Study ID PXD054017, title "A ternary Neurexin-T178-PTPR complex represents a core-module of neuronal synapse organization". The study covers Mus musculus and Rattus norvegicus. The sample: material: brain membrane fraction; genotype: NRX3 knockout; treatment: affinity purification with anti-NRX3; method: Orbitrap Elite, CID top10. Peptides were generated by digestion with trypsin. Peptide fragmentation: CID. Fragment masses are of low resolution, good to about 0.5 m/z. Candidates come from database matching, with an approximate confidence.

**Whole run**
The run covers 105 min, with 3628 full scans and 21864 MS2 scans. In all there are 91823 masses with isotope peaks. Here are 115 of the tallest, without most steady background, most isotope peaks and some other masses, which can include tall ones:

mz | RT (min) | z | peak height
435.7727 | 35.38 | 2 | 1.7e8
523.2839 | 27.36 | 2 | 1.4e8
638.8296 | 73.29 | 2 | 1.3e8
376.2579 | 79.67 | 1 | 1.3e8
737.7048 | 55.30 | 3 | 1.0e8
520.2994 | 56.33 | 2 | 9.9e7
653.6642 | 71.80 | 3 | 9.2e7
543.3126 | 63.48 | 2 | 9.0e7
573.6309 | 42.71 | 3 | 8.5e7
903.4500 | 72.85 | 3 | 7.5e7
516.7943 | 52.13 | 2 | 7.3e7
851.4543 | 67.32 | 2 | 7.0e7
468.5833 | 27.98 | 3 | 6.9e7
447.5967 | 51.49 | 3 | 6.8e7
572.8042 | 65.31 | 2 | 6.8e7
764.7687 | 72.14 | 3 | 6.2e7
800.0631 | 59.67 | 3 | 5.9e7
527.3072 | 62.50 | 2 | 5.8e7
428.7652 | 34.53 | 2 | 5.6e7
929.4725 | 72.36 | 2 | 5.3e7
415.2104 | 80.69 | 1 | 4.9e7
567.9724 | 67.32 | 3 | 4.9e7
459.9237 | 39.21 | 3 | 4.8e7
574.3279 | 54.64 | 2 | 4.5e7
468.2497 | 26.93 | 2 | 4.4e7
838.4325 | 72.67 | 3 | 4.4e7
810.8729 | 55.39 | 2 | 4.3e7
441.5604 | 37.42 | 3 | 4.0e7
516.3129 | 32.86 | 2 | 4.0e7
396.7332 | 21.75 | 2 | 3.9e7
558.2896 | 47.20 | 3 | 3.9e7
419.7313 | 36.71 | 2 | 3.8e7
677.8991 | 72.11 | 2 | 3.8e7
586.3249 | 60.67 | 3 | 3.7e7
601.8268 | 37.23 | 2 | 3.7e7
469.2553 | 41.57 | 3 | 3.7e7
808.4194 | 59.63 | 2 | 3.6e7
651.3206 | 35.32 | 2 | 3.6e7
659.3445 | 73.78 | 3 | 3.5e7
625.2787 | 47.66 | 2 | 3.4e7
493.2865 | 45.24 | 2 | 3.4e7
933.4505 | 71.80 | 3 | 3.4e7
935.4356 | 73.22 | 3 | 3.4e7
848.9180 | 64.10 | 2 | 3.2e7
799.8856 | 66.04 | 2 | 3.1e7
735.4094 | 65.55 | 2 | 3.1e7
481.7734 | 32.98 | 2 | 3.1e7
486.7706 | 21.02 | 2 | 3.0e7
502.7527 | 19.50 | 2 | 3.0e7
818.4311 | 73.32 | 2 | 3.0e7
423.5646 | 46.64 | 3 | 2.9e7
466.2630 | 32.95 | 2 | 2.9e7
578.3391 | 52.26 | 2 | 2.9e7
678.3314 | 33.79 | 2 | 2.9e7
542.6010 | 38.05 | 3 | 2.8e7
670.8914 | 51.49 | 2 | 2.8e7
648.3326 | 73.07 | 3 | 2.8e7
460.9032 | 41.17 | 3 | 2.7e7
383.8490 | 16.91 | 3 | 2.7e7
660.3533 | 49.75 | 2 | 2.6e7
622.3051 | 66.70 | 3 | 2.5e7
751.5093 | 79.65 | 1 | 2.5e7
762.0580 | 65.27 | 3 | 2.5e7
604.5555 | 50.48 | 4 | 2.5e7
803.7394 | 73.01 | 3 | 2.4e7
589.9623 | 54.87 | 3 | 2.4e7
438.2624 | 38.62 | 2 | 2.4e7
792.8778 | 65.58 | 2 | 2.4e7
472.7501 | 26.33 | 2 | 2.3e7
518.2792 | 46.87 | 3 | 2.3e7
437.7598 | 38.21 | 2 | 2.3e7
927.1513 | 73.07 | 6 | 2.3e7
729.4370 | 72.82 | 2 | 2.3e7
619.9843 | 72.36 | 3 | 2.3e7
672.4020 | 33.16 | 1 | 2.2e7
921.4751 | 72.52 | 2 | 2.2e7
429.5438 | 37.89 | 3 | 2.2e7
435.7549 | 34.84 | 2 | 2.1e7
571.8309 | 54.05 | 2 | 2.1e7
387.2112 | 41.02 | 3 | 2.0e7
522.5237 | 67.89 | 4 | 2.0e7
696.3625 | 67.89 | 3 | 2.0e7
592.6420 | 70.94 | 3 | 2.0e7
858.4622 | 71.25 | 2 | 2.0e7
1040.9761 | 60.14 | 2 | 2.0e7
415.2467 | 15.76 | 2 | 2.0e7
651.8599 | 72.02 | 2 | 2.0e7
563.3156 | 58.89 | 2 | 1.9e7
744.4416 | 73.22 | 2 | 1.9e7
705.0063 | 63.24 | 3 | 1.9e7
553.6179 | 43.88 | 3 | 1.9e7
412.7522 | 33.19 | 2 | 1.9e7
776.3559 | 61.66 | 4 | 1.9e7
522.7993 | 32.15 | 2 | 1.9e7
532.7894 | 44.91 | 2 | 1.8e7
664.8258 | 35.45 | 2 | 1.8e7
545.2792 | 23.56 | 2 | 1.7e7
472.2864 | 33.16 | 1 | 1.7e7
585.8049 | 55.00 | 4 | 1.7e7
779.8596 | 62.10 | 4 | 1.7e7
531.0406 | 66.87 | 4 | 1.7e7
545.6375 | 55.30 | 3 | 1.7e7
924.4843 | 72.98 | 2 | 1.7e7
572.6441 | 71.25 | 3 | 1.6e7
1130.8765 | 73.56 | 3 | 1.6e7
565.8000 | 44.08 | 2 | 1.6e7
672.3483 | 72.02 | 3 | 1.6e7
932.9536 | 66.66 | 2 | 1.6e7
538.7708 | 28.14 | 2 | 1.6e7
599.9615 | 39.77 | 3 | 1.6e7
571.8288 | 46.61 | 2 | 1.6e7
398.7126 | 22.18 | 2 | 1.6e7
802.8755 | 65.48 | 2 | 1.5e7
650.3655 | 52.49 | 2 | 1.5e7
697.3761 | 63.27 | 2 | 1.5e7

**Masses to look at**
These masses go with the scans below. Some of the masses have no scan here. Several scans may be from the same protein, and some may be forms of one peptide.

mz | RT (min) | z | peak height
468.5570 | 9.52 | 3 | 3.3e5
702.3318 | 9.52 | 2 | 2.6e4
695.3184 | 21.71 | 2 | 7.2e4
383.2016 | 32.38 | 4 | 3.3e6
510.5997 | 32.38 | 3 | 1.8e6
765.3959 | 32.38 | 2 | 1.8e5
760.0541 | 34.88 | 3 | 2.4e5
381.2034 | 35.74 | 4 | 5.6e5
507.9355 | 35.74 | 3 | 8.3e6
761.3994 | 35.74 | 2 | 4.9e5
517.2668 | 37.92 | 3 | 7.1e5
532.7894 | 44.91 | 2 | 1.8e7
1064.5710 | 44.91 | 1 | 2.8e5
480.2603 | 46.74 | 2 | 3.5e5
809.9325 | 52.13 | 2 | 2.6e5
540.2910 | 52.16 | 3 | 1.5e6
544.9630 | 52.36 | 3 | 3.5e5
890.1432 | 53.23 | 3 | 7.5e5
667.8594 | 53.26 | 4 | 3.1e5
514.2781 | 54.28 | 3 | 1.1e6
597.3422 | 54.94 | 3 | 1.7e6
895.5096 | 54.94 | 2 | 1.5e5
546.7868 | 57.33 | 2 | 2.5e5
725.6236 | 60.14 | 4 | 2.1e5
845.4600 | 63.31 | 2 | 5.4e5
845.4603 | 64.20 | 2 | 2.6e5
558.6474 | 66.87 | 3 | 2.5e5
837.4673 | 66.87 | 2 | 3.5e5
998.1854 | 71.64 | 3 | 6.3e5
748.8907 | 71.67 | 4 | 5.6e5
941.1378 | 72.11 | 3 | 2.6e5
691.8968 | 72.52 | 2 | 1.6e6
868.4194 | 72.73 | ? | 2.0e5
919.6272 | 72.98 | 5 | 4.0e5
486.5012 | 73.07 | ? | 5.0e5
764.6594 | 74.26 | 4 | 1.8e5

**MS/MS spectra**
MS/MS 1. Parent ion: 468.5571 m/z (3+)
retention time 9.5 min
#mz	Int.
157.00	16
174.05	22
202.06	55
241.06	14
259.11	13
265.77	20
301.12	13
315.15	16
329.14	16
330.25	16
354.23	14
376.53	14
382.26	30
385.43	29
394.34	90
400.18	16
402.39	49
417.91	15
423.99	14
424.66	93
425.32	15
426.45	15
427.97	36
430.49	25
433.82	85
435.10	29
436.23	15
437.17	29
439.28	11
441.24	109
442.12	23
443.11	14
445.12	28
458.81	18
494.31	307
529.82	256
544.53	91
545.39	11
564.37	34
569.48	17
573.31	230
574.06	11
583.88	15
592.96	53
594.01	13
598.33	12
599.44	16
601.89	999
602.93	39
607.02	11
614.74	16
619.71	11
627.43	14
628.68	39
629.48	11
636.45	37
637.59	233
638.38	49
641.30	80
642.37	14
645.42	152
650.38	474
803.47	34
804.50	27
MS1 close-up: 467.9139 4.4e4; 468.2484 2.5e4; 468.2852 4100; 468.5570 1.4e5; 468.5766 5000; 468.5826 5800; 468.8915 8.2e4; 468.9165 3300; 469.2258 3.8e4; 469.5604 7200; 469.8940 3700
Candidate sequences:
- NSGSAAEQEQARR: near certain
Marked peaks:
* 402.39 = y3
* 265.77 = y4 2+
* 394.34 = y6 2+
* 494.31 = y8 2+
* 529.82 = y9 2+
* 573.31 = y10 2+
* 601.89 = y11 2+
* 645.42 = y12 2+
* 202.06 = b2
* 641.30 = y5-H2O
* 564.37 = y10-H2O 2+
* 592.96 = y11-H2O 2+
* 636.45 = y12-H2O 2+
* 424.66 = y12-H2O 3+
* 174.05 = a2
* 642.37 = y5-H2O iso1

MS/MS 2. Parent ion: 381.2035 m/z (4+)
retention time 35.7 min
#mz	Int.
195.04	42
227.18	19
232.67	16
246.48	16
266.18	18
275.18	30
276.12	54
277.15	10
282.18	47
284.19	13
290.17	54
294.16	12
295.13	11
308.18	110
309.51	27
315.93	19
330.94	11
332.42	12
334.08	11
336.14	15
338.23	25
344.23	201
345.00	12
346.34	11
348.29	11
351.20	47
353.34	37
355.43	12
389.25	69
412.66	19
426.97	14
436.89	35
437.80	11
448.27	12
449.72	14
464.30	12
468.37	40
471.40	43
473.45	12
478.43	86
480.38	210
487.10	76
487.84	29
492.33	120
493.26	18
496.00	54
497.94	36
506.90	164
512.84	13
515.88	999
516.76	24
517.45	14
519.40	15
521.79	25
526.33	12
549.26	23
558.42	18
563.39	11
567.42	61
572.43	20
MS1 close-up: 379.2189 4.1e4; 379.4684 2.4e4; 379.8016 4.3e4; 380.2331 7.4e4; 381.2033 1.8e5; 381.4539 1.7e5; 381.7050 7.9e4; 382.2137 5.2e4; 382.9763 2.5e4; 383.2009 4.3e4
Candidate sequences:
- HGLAIASHSVC(cam)LTR: near certain
Marked peaks:
* 276.12 = y2
* 389.25 = y3
* 549.26 = y4
* 480.38 = y8 2+
* 515.88 = y9 2+
* 344.23 = y9 3+
* 572.43 = y10 2+
* 195.04 = b2
* 308.18 = b3
* 492.33 = b5
* 282.18 = b6 2+
* 567.42 = b11 2+
* 506.90 = y9-H2O 2+
* 290.17 = b3-H2O
* 478.43 = b10-H2O 2+
* 493.26 = b5 iso1

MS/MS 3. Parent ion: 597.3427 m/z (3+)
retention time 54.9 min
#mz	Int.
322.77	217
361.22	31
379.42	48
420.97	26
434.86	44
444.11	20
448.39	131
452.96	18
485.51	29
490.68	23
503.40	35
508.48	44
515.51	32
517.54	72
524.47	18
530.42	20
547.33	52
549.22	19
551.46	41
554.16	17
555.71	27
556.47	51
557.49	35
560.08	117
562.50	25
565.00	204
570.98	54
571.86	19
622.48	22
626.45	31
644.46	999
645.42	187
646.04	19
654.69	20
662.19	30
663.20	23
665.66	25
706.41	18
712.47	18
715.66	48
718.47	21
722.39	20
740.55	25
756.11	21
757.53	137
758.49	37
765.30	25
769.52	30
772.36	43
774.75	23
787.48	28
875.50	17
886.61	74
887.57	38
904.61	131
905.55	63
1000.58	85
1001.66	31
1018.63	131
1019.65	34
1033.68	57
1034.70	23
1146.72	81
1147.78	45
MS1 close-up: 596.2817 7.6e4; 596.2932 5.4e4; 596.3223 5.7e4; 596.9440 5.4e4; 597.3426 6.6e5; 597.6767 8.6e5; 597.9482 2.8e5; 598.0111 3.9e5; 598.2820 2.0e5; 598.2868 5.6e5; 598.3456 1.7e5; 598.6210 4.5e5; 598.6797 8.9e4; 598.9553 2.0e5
Candidate sequences:
- KVGSLAGSSVFLPVSVSR: near certain
Marked peaks:
* 361.22 = y3
* 448.39 = y4
* 547.33 = y5
* 644.46 = y6
* 322.77 = y6 2+
* 757.53 = y7
* 904.61 = y8
* 485.51 = b5
* 556.47 = b6
* 787.48 = b9
* 1033.68 = b11
* 517.54 = b11 2+
* 1146.72 = b12
* 622.48 = b13 2+
* 715.66 = b15 2+
* 626.45 = y6-H2O
* 740.55 = y7-NH3
* 769.52 = b9-H2O
* 565.00 = b12-H2O 2+
* 645.42 = y6 iso1
* 758.49 = y7 iso1
* 905.55 = y8 iso1
* 1034.70 = b11 iso1
* 1147.78 = b12 iso1

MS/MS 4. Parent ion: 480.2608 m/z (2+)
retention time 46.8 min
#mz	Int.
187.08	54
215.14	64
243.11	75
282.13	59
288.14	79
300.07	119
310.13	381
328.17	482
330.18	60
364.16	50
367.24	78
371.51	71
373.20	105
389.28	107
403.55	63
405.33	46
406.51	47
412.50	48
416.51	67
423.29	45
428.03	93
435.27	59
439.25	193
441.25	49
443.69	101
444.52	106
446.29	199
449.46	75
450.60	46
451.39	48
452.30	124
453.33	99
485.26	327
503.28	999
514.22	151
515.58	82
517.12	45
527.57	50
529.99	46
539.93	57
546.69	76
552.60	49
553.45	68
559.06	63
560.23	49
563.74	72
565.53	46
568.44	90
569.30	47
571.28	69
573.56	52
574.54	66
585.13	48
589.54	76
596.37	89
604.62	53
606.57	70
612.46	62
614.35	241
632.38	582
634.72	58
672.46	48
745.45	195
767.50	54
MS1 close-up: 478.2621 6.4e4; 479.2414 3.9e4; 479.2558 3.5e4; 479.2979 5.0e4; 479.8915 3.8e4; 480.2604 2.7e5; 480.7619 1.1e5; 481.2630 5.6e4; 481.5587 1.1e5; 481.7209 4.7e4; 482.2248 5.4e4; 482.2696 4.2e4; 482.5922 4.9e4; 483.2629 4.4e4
Candidate sequences:
- (fo)-VSLEGGTLR: very likely
- VS(fo)LEGGTLR: long shot
Same sequence; the site is what is uncertain.
Marked peaks, taking the likeliest candidate:
* 288.14 = y2
* 389.28 = y3
* 446.29 = y4
* 503.28 = y5
* 632.38 = y6
* 745.45 = y7
* 373.20 = y7 2+
* 215.14 = b2
* 328.17 = b3
* 514.22 = b5
* 571.28 = b6
* 672.46 = b7
* 614.35 = y6-H2O
* 310.13 = b3-H2O
* 439.25 = b4-H2O
* 187.08 = a2
* 300.07 = a3

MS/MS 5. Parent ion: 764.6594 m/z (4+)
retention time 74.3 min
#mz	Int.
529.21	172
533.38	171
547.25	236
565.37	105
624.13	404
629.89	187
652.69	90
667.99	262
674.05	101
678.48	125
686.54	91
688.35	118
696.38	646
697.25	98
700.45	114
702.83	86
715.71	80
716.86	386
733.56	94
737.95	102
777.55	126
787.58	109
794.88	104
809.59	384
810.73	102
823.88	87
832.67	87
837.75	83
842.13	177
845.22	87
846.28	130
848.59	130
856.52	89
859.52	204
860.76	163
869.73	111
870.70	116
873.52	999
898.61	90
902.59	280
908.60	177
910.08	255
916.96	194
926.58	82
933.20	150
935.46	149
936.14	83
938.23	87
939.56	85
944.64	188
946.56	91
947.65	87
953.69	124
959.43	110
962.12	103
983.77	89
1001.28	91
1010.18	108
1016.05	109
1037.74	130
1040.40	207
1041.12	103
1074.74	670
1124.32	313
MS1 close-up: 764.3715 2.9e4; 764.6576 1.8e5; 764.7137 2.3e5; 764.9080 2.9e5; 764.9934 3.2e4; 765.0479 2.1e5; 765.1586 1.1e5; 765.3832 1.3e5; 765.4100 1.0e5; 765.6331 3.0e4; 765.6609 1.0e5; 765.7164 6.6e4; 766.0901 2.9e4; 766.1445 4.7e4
Candidate sequences:
- LLC(cam)HGHYPEILVVDATSLEVLYSLVSK: very likely
Marked peaks:
* 533.38 = y5
* 696.38 = y6
* 809.59 = y7
* 908.60 = y8
* 1037.74 = y9
* 823.88 = b14 2+
* 859.52 = b15 2+
* 953.69 = b17 2+
* 1010.18 = b18 2+
* 1074.74 = b19 2+
* 1124.32 = b20 2+
* 716.86 = b19 3+ or b12 2+
* 697.25 = y6 iso1
* 810.73 = y7 iso1

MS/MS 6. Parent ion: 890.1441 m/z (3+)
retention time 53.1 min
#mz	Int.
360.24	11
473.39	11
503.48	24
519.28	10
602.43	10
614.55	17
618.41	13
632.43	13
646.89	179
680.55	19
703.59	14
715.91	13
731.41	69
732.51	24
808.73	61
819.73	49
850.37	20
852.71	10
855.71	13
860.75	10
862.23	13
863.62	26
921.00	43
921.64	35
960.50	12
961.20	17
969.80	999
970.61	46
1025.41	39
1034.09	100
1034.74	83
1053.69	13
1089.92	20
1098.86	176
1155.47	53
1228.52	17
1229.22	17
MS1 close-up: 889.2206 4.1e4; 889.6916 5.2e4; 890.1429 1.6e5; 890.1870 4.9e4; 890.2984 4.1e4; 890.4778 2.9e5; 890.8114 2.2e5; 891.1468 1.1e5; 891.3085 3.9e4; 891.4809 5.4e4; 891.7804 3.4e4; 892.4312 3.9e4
Candidate sequences:
- LVFIEEPPGAGGAAPSAVPTRPPGPQR: very likely
Marked peaks:
* 503.48 = y9 2+
* 808.73 = y17 2+
* 921.00 = y20 2+
* 969.80 = y21 2+
* 1034.09 = y22 2+
* 1098.86 = y23 2+
* 1155.47 = y24 2+
* 819.73 = y25 3+
* 731.41 = b6
* 863.62 = y19-H2O 2+
* 732.51 = b6 iso1

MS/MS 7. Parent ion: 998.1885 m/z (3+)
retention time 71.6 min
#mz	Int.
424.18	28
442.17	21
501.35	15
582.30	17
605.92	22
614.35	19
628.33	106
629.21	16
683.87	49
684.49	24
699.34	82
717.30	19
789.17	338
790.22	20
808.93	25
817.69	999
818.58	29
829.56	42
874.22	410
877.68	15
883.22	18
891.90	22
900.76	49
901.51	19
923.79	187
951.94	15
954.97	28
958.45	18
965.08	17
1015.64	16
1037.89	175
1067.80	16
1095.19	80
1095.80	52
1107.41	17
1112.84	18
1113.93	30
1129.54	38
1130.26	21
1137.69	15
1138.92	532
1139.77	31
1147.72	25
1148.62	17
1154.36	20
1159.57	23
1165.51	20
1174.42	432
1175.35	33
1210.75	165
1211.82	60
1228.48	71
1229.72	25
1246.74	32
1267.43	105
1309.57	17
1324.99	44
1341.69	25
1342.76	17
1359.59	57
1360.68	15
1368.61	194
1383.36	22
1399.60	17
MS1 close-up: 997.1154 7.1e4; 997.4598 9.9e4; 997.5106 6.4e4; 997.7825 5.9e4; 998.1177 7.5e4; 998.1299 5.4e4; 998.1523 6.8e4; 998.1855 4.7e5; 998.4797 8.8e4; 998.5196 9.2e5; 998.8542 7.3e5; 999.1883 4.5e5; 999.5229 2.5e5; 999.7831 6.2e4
Candidate sequences:
- EQSDWASDVEVLGPLRPGGVAGSALVQVR: near certain
Marked peaks:
* 829.56 = y8
* 900.76 = y9
* 1210.75 = y13
* 605.92 = y13 2+
* 683.87 = y14 2+
* 789.17 = y16 2+
* 817.69 = y17 2+
* 874.22 = y18 2+
* 923.79 = y19 2+
* 1037.89 = y21 2+
* 1095.19 = y22 2+
* 1138.92 = y23 2+
* 1174.42 = y24 2+
* 1267.43 = y25 2+
* 1324.99 = y26 2+
* 1368.61 = y27 2+
* 1359.59 = b12
* 891.90 = b16 2+
* 628.33 = b5-H2O
* 699.34 = b6-H2O
* 1129.54 = b10-H2O
* 1228.48 = b11-H2O
* 1341.69 = b12-H2O
* 629.21 = b5-H2O iso1
* 1211.82 = y13 iso1
* 1342.76 = b12-H2O iso1
* 1360.68 = b12 iso1

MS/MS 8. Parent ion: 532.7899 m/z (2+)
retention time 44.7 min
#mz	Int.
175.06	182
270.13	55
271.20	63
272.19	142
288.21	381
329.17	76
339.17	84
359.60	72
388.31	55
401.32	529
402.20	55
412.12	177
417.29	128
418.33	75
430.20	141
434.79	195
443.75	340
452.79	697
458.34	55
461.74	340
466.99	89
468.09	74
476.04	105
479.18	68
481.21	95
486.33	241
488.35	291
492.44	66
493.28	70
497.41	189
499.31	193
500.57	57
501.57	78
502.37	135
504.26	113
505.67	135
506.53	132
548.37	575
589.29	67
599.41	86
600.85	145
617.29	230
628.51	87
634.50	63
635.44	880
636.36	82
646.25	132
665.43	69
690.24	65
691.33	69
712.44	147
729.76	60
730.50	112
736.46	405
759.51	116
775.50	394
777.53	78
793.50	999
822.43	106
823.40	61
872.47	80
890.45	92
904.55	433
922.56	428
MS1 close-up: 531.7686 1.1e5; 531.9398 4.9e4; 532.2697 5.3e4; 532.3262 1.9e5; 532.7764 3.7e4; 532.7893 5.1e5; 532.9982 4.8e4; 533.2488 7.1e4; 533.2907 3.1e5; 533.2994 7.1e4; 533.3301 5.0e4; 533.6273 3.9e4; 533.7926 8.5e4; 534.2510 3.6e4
Candidate sequences:
- AAEGTSFLLR: near certain
Marked peaks:
* 175.06 = y1
* 288.21 = y2
* 401.32 = y3
* 548.37 = y4
* 635.44 = y5
* 736.46 = y6
* 793.50 = y7
* 922.56 = y8
* 461.74 = y8 2+
* 497.41 = y9 2+
* 272.19 = b3
* 329.17 = b4
* 430.20 = b5
* 777.53 = b8
* 890.45 = b9
* 270.13 = y2-H2O
* 271.20 = y2-NH3
* 412.12 = b5-H2O
* 499.31 = b6-H2O
* 646.25 = b7-H2O
* 872.47 = b9-H2O
* 636.36 = y5 iso1

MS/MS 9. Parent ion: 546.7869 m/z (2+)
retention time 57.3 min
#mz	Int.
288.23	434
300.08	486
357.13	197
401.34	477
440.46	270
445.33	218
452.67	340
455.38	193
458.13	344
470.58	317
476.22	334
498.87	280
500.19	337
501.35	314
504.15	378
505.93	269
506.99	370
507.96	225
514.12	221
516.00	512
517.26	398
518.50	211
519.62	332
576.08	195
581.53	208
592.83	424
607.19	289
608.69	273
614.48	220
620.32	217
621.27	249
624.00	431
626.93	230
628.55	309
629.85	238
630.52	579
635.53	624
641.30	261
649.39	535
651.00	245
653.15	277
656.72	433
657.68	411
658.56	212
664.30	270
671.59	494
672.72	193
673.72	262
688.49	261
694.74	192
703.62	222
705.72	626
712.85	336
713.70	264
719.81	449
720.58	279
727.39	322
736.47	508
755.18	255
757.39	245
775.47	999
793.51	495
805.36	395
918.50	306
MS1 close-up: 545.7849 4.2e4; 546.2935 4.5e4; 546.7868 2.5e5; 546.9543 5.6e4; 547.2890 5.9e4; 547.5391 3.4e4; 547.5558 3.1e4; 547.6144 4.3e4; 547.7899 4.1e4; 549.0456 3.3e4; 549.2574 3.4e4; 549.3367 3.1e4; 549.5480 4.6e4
Compared with scan 8, this peptide measures about 27.99 Da heavier. Shared peaks include that scan's y2, y3, y5, y6 and y7. Moved by the same mass: that scan's b3 to 300.08, b4 to 357.13, b5 to 458.13, b8 to 805.36, b9 to 918.50.
Candidate sequences:
- (fo)-AAEGTSFLLR: very likely
Marked peaks:
* 288.23 = y2
* 401.34 = y3
* 635.53 = y5
* 736.47 = y6
* 793.51 = y7
* 300.08 = b3
* 357.13 = b4
* 458.13 = b5
* 805.36 = b8
* 918.50 = b9
* 664.30 = a7

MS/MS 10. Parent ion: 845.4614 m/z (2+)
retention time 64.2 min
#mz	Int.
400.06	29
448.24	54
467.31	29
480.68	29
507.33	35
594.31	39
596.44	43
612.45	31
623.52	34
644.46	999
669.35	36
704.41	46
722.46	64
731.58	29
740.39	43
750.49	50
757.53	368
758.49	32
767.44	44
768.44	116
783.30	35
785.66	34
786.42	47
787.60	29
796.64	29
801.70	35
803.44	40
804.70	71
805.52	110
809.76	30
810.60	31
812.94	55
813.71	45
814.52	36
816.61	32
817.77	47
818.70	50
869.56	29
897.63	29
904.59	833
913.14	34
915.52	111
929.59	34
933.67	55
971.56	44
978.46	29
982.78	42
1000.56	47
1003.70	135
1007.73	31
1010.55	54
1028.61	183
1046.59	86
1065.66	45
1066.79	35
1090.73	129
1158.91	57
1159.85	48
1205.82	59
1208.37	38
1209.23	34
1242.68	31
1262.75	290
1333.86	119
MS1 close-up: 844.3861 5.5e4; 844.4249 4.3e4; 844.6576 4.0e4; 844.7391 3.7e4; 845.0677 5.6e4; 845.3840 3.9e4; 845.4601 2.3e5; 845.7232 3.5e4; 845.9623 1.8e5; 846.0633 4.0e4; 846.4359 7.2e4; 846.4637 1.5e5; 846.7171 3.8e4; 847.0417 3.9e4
Compared with scan 3, the neutral mass is about 100.10 Da lighter. The peaks in common include that scan's y4, y6, y7 and y8. Moved by the same mass: that scan's b11 to 933.67 (b10 here), b12 to 1046.59 (b11 here).
Candidate sequences:
- VGSLAGS(fo)SVFLPVSVSR: very likely
Marked peaks:
* 448.24 = y4
* 644.46 = y6
* 757.53 = y7
* 904.59 = y8
* 1003.70 = y9
* 1090.73 = y10
* 1205.82 = y11
* 1262.75 = y12
* 1333.86 = y13
* 786.42 = b9
* 933.67 = b10
* 1046.59 = b11
* 1242.68 = b13
* 467.31 = b6-H2O
* 669.35 = b8-H2O
* 768.44 = b9-H2O
* 915.52 = b10-H2O
* 1028.61 = b11-H2O
* 787.60 = b9 iso1

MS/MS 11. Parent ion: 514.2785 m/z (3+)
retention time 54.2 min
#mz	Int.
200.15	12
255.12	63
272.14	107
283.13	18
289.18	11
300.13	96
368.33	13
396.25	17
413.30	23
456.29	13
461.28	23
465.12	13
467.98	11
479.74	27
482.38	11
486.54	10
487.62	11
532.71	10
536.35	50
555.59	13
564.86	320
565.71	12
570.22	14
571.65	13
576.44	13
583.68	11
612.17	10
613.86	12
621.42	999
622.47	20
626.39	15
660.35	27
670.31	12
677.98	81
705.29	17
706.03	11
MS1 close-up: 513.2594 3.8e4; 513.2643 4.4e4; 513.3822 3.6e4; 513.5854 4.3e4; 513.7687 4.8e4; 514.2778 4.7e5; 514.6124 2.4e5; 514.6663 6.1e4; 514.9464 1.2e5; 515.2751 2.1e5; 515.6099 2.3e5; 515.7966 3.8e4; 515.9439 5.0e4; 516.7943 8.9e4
Candidate sequences:
- WLLGLRPEDTAGGR: near certain
Marked peaks:
* 461.28 = y5
* 479.74 = y9 2+
* 536.35 = y10 2+
* 564.86 = y11 2+
* 621.42 = y12 2+
* 677.98 = y13 2+
* 300.13 = b2
* 413.30 = b3
* 272.14 = a2 or y3-NH3

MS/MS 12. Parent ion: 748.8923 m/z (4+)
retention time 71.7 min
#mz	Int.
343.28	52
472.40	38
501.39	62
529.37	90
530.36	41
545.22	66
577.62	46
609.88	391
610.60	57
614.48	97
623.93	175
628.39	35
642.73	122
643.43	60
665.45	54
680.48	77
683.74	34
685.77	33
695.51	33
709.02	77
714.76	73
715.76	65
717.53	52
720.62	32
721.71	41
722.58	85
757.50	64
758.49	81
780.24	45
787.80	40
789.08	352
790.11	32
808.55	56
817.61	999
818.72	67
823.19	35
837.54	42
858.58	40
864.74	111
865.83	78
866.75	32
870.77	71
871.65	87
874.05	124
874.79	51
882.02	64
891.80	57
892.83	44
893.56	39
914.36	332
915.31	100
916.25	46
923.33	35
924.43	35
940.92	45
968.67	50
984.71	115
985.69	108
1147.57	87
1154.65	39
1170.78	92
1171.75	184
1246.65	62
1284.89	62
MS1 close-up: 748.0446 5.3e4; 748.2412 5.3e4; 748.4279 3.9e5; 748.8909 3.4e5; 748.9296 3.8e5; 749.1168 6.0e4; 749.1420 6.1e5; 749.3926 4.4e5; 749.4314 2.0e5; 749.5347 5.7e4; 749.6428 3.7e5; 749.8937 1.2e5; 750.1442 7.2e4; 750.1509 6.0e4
The same neutral mass as scan 7, in a different charge state and at about the same time. The peaks in common include that scan's y16 2+, y17 2+ and y18 2+.
Candidate sequences:
- EQSDWASDVEVLGPLRPGGVAGSALVQVR: very likely
Marked peaks:
* 501.39 = y4
* 614.48 = y5
* 789.08 = y16 2+
* 817.61 = y17 2+
* 874.05 = y18 2+
* 1147.57 = b10
* 623.93 = b11 2+
* 757.50 = b14 2+
* 1154.65 = b23 2+

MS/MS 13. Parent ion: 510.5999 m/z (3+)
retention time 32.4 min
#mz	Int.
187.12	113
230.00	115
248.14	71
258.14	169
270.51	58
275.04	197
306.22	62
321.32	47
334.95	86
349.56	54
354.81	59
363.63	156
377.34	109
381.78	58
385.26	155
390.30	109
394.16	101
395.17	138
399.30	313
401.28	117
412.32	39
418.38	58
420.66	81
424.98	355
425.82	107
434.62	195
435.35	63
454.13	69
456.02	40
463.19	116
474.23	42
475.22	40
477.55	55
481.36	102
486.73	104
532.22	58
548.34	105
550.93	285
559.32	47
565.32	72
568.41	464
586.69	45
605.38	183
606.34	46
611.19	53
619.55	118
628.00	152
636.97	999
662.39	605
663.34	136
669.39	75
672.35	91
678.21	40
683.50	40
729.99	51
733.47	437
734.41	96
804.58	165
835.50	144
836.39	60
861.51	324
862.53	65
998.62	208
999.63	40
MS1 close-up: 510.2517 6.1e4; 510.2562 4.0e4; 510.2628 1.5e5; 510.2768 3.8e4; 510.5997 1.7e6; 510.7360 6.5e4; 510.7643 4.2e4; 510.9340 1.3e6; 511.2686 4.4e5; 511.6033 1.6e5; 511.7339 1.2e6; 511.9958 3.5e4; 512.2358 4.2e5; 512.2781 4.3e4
Candidate sequences:
- AWHHHGAAGGFLLR: near certain
Marked peaks:
* 401.28 = y3
* 548.34 = y4
* 605.38 = y5
* 662.39 = y6
* 733.47 = y7
* 804.58 = y8
* 861.51 = y9
* 998.62 = y10
* 568.41 = y11 2+
* 636.97 = y12 2+
* 424.98 = y12 3+
* 729.99 = y13 2+
* 258.14 = b2
* 395.17 = b3
* 532.22 = b4
* 363.63 = b6 2+
* 399.30 = b7 2+
* 434.62 = b8 2+
* 463.19 = b9 2+
* 565.32 = b11 2+
* 390.30 = b7-H2O 2+
* 606.34 = y5 iso1
* 663.34 = y6 iso1
* 734.41 = y7 iso1
* 862.53 = y9 iso1
* 999.63 = y10 iso1

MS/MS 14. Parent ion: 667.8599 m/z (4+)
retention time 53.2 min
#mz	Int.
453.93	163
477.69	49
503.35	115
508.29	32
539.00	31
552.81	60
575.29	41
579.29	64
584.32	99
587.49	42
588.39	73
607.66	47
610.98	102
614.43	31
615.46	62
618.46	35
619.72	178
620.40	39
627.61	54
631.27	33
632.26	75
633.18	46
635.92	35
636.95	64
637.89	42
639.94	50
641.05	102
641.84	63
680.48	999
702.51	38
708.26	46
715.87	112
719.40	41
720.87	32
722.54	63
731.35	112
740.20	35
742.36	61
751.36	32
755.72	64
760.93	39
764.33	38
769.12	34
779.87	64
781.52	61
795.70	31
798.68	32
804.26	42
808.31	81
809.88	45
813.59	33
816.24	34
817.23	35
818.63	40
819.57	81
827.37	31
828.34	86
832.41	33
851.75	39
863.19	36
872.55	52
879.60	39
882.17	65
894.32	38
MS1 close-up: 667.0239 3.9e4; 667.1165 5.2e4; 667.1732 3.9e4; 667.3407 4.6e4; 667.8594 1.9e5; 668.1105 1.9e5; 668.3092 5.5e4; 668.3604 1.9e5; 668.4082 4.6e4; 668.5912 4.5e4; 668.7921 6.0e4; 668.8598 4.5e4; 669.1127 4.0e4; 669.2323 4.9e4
Same neutral mass as scan 6, at another charge and at about the same time. Shared peaks include that scan's b6, y9 2+, y17 2+ and y25 3+.
Candidate sequences:
- LVFIEEPPGAGGAAPSAVPTRPPGPQR: near certain
Marked peaks:
* 503.35 = y9 2+
* 680.48 = y13 2+
* 453.93 = y13 3+
* 715.87 = y14 2+
* 808.31 = y17 2+
* 819.57 = y25 3+
* 731.35 = b6
* 828.34 = b7
* 619.72 = b13 2+
* 610.98 = b13-H2O 2+
* 584.32 = b5-H2O or b12 2+

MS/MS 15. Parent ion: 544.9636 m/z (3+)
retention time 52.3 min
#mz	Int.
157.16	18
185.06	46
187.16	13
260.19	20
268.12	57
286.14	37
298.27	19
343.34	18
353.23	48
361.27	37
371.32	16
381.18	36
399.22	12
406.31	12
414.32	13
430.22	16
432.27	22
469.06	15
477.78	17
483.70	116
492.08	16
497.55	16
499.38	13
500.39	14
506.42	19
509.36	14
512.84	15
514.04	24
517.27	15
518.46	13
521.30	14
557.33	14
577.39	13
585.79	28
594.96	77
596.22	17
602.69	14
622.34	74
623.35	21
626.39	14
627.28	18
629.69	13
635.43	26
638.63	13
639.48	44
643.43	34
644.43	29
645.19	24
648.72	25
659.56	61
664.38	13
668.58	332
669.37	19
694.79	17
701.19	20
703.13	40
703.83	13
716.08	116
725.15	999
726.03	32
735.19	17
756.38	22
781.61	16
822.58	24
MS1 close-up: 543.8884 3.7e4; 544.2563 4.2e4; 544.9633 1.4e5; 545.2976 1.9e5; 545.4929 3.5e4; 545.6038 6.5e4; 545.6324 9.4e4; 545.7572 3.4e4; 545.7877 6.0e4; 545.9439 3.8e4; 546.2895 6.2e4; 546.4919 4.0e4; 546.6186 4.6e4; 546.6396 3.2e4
Candidate sequences:
- ALLFGHTASITC(pam)LSK: likely
Marked peaks:
* 622.34 = y5
* 822.58 = y7
* 594.96 = y11 2+
* 668.58 = y12 2+
* 725.15 = y13 2+
* 483.70 = y13 3+
* 185.06 = b2
* 639.48 = b6
* 716.08 = y13-H2O 2+
* 623.35 = y5 iso1

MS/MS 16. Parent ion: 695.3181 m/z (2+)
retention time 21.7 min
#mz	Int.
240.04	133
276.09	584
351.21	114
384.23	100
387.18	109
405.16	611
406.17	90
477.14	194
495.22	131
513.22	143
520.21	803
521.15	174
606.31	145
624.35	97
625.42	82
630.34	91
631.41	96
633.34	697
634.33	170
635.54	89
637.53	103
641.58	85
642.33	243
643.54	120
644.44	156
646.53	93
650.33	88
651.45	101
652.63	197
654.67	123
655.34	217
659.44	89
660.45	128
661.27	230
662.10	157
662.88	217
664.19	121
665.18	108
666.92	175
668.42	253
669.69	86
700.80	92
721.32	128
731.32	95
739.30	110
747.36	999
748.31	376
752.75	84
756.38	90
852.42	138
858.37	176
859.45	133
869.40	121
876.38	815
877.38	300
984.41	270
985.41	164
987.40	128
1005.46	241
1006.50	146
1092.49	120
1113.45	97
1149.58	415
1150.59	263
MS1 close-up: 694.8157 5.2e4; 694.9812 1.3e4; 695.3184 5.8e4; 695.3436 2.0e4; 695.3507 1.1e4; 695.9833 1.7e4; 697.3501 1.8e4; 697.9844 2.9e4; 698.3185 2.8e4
Candidate sequences:
- EQQQWGLEDEK: toss-up
Marked peaks:
* 276.09 = y2
* 520.21 = y4
* 633.34 = y5
* 876.38 = y7
* 858.37 = y7-H2O
* 987.40 = y8-NH3
* 240.04 = b2-H2O
* 739.30 = b6-H2O
* 852.42 = b7-H2O
* 521.15 = y4 iso1
* 634.33 = y5 iso1
* 877.38 = y7 iso1

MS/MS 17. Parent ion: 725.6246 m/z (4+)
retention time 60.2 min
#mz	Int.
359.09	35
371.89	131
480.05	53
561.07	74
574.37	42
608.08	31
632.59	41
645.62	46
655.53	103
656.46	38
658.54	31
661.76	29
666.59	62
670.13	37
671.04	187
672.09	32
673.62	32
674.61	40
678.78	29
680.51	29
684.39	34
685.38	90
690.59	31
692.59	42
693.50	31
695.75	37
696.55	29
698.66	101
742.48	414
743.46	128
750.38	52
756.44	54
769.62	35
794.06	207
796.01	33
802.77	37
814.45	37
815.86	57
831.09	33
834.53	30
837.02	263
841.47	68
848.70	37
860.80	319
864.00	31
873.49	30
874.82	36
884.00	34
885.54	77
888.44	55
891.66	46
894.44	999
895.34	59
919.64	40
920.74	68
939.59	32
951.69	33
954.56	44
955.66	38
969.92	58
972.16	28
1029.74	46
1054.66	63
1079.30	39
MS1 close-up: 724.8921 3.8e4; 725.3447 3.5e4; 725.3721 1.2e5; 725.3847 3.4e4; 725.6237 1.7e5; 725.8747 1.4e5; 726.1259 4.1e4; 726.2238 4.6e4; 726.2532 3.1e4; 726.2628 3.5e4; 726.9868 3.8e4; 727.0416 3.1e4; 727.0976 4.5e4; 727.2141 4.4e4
Candidate sequences:
- SMTAELEELVDKDKPEEIVPASKPSR with an M+1 precursor: near certain
Marked peaks:
* 574.37 = y5
* 742.48 = y7
* 371.89 = y7 2+
* 954.56 = y9
* 655.53 = y12 2+
* 794.06 = y21 3+
* 837.02 = y22 3+
* 860.80 = y23 3+
* 894.44 = y24 3+
* 743.46 = y7 iso1

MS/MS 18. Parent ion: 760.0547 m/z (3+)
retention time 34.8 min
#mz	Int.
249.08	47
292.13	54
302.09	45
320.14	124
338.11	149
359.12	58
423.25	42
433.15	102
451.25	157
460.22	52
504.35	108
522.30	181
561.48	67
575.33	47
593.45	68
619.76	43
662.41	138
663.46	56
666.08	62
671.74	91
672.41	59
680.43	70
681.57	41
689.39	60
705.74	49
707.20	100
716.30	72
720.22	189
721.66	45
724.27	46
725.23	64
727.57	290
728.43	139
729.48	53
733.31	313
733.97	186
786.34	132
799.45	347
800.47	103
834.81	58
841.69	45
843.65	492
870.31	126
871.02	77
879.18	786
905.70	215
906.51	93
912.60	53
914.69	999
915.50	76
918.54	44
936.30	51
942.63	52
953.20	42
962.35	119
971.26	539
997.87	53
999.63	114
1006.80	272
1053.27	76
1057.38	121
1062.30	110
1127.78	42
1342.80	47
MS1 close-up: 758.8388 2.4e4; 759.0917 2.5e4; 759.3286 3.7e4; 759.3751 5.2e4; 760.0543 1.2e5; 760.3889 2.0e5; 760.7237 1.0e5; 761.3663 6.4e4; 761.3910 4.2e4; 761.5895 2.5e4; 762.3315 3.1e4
Candidate sequences:
- (fo)-HTALAANTQSQQSIHTTTLAR: very likely
Marked peaks:
* 359.12 = y3
* 460.22 = y4
* 561.48 = y5
* 662.41 = y6
* 799.45 = y7
* 912.60 = y8
* 999.63 = y9
* 1127.78 = y10
* 1342.80 = y12
* 786.34 = y14 2+
* 843.65 = y15 2+
* 879.18 = y16 2+
* 914.69 = y17 2+
* 971.26 = y18 2+
* 1006.80 = y19 2+
* 1057.38 = y20 2+
* 338.11 = b3
* 451.25 = b4
* 522.30 = b5
* 593.45 = b6
* 905.70 = y17-H2O 2+
* 249.08 = b2-H2O
* 320.14 = b3-H2O
* 433.15 = b4-H2O
* 504.35 = b5-H2O
* 575.33 = b6-H2O
* 689.39 = b7-H2O
* 918.54 = b9-H2O
* 423.25 = a4
* 671.74 = y12 2+ or y19 3+
* 663.46 = y6 iso1
* 800.47 = y7 iso1

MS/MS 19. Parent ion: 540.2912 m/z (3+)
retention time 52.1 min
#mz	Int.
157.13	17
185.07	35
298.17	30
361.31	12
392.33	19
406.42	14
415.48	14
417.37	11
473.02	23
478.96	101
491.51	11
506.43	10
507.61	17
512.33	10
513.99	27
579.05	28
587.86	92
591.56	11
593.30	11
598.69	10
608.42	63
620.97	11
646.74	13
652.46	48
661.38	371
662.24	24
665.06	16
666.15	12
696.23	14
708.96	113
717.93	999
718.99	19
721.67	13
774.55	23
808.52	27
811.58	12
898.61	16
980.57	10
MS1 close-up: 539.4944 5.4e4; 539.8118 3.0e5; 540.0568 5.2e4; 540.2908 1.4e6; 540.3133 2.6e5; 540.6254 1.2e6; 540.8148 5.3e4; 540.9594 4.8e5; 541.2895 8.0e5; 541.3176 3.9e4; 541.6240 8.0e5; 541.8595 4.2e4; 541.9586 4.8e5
Candidate sequences:
- ALLFGHTASITC(cam)LSK: near certain
Marked peaks:
* 608.42 = y5
* 808.52 = y7
* 587.86 = y11 2+
* 661.38 = y12 2+
* 717.93 = y13 2+
* 478.96 = y13 3+
* 774.55 = y14 2+
* 185.07 = b2
* 298.17 = b3
* 579.05 = y11-H2O 2+
* 652.46 = y12-H2O 2+
* 708.96 = y13-H2O 2+

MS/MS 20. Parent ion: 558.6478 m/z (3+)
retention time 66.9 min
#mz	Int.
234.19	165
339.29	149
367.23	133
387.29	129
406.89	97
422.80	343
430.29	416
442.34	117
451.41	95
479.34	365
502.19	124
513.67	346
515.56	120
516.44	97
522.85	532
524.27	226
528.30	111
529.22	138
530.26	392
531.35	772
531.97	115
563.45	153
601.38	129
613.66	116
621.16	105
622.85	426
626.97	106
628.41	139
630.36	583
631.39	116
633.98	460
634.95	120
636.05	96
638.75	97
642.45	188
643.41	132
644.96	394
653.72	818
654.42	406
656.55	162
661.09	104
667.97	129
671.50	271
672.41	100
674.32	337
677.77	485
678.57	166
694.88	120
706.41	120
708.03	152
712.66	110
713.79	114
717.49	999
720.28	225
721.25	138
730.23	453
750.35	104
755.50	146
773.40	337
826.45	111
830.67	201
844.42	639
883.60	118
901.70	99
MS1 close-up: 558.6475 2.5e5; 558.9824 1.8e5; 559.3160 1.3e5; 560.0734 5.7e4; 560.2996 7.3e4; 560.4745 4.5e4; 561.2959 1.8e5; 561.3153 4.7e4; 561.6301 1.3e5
Candidate sequences:
- TQEDTVVALSVTGILK: near certain
Marked peaks:
* 430.29 = y4
* 531.35 = y5
* 630.36 = y6
* 717.49 = y7
* 451.41 = y9 2+
* 601.38 = y12 2+
* 674.32 = b6
* 773.40 = b7
* 844.42 = b8
* 422.80 = b8 2+
* 479.34 = b9 2+
* 522.85 = b10 2+
* 622.85 = b12 2+
* 708.03 = b14 2+
* 826.45 = b8-H2O
* 563.45 = b11-H2O 2+
* 642.45 = b13-H2O 2+
* 631.39 = y6 iso1

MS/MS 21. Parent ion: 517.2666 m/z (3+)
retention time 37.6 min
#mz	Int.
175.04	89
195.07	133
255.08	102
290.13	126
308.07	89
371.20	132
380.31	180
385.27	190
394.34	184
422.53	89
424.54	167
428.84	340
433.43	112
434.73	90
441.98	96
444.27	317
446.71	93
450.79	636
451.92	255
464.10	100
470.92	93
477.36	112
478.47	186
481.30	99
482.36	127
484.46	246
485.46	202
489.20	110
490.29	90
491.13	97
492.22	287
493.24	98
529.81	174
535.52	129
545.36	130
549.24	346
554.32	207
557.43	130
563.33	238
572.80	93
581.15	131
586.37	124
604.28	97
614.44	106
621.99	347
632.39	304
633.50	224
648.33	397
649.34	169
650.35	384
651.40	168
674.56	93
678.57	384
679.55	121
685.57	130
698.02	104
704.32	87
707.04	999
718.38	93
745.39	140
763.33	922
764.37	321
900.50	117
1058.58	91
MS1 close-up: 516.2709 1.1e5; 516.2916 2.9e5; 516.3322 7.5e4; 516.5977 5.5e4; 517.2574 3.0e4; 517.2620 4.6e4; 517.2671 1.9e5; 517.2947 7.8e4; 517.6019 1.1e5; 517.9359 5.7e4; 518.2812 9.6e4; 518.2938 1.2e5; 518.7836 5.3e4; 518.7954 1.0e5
Against scan 2, this peptide measures about 27.99 Da heavier. Shared peaks include that scan's b2, b3, b5 and y4. Shifted by that mass, divided by the ion's charge: that scan's b11 2+ to 581.15, y9 2+ to 529.81, y10 2+ to 586.37.
Candidate sequences:
- HGLAIASHS(fo)VC(cam)LTR: very likely
Marked peaks:
* 175.04 = y1
* 549.24 = y4
* 648.33 = y5
* 763.33 = y6
* 900.50 = y7
* 450.79 = y7 2+
* 1058.58 = y9
* 529.81 = y9 2+
* 586.37 = y10 2+
* 621.99 = y11 2+
* 678.57 = y12 2+
* 707.04 = y13 2+
* 195.07 = b2
* 308.07 = b3
* 492.22 = b5
* 563.33 = b6
* 650.35 = b7
* 394.34 = b8 2+
* 581.15 = b11 2+
* 371.20 = y3-H2O
* 745.39 = y6-H2O
* 290.13 = b3-H2O
* 493.24 = b5 iso1
* 649.34 = y5 iso1
* 651.40 = b7 iso1
* 764.37 = y6 iso1

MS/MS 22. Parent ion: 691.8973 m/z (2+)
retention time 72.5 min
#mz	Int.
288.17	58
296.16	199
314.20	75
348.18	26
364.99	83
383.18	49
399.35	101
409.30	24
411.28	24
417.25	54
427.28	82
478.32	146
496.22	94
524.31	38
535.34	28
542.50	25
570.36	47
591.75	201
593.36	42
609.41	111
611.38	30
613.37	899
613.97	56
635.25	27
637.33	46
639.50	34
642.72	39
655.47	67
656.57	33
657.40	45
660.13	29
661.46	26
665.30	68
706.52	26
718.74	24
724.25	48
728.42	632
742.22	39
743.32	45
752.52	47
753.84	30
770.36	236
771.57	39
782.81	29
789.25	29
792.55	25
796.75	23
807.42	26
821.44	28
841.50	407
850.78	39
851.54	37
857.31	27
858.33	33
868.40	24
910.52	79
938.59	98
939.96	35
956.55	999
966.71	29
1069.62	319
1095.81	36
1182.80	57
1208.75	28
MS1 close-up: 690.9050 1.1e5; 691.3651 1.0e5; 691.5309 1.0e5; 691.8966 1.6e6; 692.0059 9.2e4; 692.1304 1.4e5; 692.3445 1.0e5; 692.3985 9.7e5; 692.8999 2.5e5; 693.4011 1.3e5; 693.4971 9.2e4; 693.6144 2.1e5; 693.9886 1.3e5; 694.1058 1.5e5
Candidate sequences:
- LSLLS(fo)LDPVELR: very likely
Marked peaks:
* 288.17 = y2
* 417.25 = y3
* 613.37 = y5
* 728.42 = y6
* 364.99 = y6 2+
* 841.50 = y7
* 956.55 = y8
* 1069.62 = y9
* 535.34 = y9 2+
* 1182.80 = y10
* 591.75 = y10 2+
* 314.20 = b3
* 427.28 = b4
* 655.47 = b6
* 770.36 = b7
* 1208.75 = b11
* 296.16 = b3-H2O
* 409.30 = b4-H2O
* 524.31 = b5-H2O
* 637.33 = b6-H2O
* 752.52 = b7-H2O
* 399.35 = a4
* 938.59 = a9 or y8-H2O
* 656.57 = b6 iso1

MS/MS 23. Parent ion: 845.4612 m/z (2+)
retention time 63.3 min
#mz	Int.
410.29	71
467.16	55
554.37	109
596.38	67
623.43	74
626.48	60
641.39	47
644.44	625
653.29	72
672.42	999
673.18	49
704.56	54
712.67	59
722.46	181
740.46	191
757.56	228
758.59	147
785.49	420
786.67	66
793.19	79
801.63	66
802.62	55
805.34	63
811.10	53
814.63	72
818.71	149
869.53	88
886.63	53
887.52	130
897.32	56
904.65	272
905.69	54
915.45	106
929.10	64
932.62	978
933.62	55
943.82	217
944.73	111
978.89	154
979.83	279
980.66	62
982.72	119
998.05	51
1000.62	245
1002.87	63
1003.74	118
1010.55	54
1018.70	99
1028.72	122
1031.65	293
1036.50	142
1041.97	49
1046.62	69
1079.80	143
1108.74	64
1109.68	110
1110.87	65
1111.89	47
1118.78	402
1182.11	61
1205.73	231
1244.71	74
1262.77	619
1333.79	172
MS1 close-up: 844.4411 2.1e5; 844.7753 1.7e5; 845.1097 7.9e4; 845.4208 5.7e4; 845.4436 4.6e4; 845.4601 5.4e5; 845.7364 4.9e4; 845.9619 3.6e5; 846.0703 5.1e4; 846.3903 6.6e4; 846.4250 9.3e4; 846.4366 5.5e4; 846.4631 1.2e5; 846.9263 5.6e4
Candidate sequences:
- VGSLAGSSVFLPVS(fo)VSR: toss-up
- VGSLAGSSVFLPVSVS(fo)R: toss-up
Same sequence; the site is what is uncertain.
Marked peaks, taking the likeliest candidate:
* 672.42 = y6
* 785.49 = y7
* 932.62 = y8
* 1031.65 = y9
* 1118.78 = y10
* 1205.73 = y11
* 1262.77 = y12
* 1333.79 = y13
* 1018.70 = b11
* 1244.71 = y12-H2O
* 410.29 = b5-H2O
* 554.37 = b7-H2O
* 641.39 = b8-H2O
* 740.46 = b9-H2O
* 887.52 = b10-H2O
* 1000.62 = b11-H2O
* 786.67 = y7 iso1
* 933.62 = y8 iso1

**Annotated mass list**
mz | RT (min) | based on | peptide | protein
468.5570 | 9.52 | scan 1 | NSGSAAEQEQARR | Cnnm1
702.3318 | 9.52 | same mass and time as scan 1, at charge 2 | NSGSAAEQEQARR | Cnnm1
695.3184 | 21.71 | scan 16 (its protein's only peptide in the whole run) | EQQQWGLEDEK (uncertain) | Zkscan2, if the peptide is right (rests on one peptide)
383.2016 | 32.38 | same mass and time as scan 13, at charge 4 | AWHHHGAAGGFLLR | Cnnm1
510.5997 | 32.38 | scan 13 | AWHHHGAAGGFLLR | Cnnm1
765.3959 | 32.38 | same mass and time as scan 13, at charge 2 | AWHHHGAAGGFLLR | Cnnm1
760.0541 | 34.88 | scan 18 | (fo)-HTALAANTQSQQSIHTTTLAR | Wdr7
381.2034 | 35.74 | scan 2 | HGLAIASHSVC(cam)LTR | Cnnm1
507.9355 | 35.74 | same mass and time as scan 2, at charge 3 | HGLAIASHSVC(cam)LTR | Cnnm1
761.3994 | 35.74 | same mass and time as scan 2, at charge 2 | HGLAIASHSVC(cam)LTR | Cnnm1
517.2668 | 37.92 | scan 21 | HGLAIASHS(fo)VC(cam)LTR | Cnnm1
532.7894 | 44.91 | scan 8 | AAEGTSFLLR | Cnnm1
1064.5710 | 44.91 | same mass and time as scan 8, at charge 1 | AAEGTSFLLR | Cnnm1
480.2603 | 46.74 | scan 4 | (fo)-VSLEGGTLR (site uncertain) | Cnnm1
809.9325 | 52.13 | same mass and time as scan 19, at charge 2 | ALLFGHTASITC(cam)LSK | Wdr7
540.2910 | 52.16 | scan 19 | ALLFGHTASITC(cam)LSK | Wdr7
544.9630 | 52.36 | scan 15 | ALLFGHTASITC(pam)LSK (uncertain) | Wdr7, if the peptide is right
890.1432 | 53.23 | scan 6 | LVFIEEPPGAGGAAPSAVPTRPPGPQR | Cnnm1
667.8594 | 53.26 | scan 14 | LVFIEEPPGAGGAAPSAVPTRPPGPQR | Cnnm1
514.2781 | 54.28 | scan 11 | WLLGLRPEDTAGGR | Cnnm1
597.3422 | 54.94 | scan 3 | KVGSLAGSSVFLPVSVSR | a variant or close relative of Cnnm1
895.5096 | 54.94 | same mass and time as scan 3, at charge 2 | KVGSLAGSSVFLPVSVSR | a variant or close relative of Cnnm1
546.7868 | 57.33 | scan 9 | (fo)-AAEGTSFLLR | Cnnm1
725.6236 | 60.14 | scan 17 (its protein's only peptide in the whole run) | SMTAELEELVDKDKPEEIVPASKPSR with an M+1 precursor | Shank2 (rests on one peptide)
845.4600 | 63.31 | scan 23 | VGSLAGSSVFLPVS(fo)VSR (site uncertain) | a variant or close relative of Cnnm1
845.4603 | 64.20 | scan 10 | VGSLAGS(fo)SVFLPVSVSR | a variant or close relative of Cnnm1
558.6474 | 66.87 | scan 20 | TQEDTVVALSVTGILK | Wdr7
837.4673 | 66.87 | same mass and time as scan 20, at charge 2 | TQEDTVVALSVTGILK | Wdr7
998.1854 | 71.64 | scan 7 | EQSDWASDVEVLGPLRPGGVAGSALVQVR | Cnnm1
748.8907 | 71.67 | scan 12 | EQSDWASDVEVLGPLRPGGVAGSALVQVR | Cnnm1
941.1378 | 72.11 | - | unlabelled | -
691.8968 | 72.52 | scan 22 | LSLLS(fo)LDPVELR | Cnnm1
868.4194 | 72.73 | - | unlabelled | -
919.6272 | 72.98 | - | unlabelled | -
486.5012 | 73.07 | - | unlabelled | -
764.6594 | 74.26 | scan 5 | LLC(cam)HGHYPEILVVDATSLEVLYSLVSK | Wdr7

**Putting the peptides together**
- Scans 1, 2, 3, 4, 6, 7, 8, 9, 10, 11, 12, 13, 14, 21, 22 and 23: 11 peptides of Metal transporter CNNM1 (Cnnm1, Q0GA42, Mus musculus) or of its close relatives.
- Scans 5, 18, 19 and 20: 4 peptides of WD repeat-containing protein 7 (Wdr7, Q920I9, Mus musculus). These scans cover residues 58-72, 129-155, 172-187 and 1280-1300 of its 1489 residues. Scan 15 may belong here too.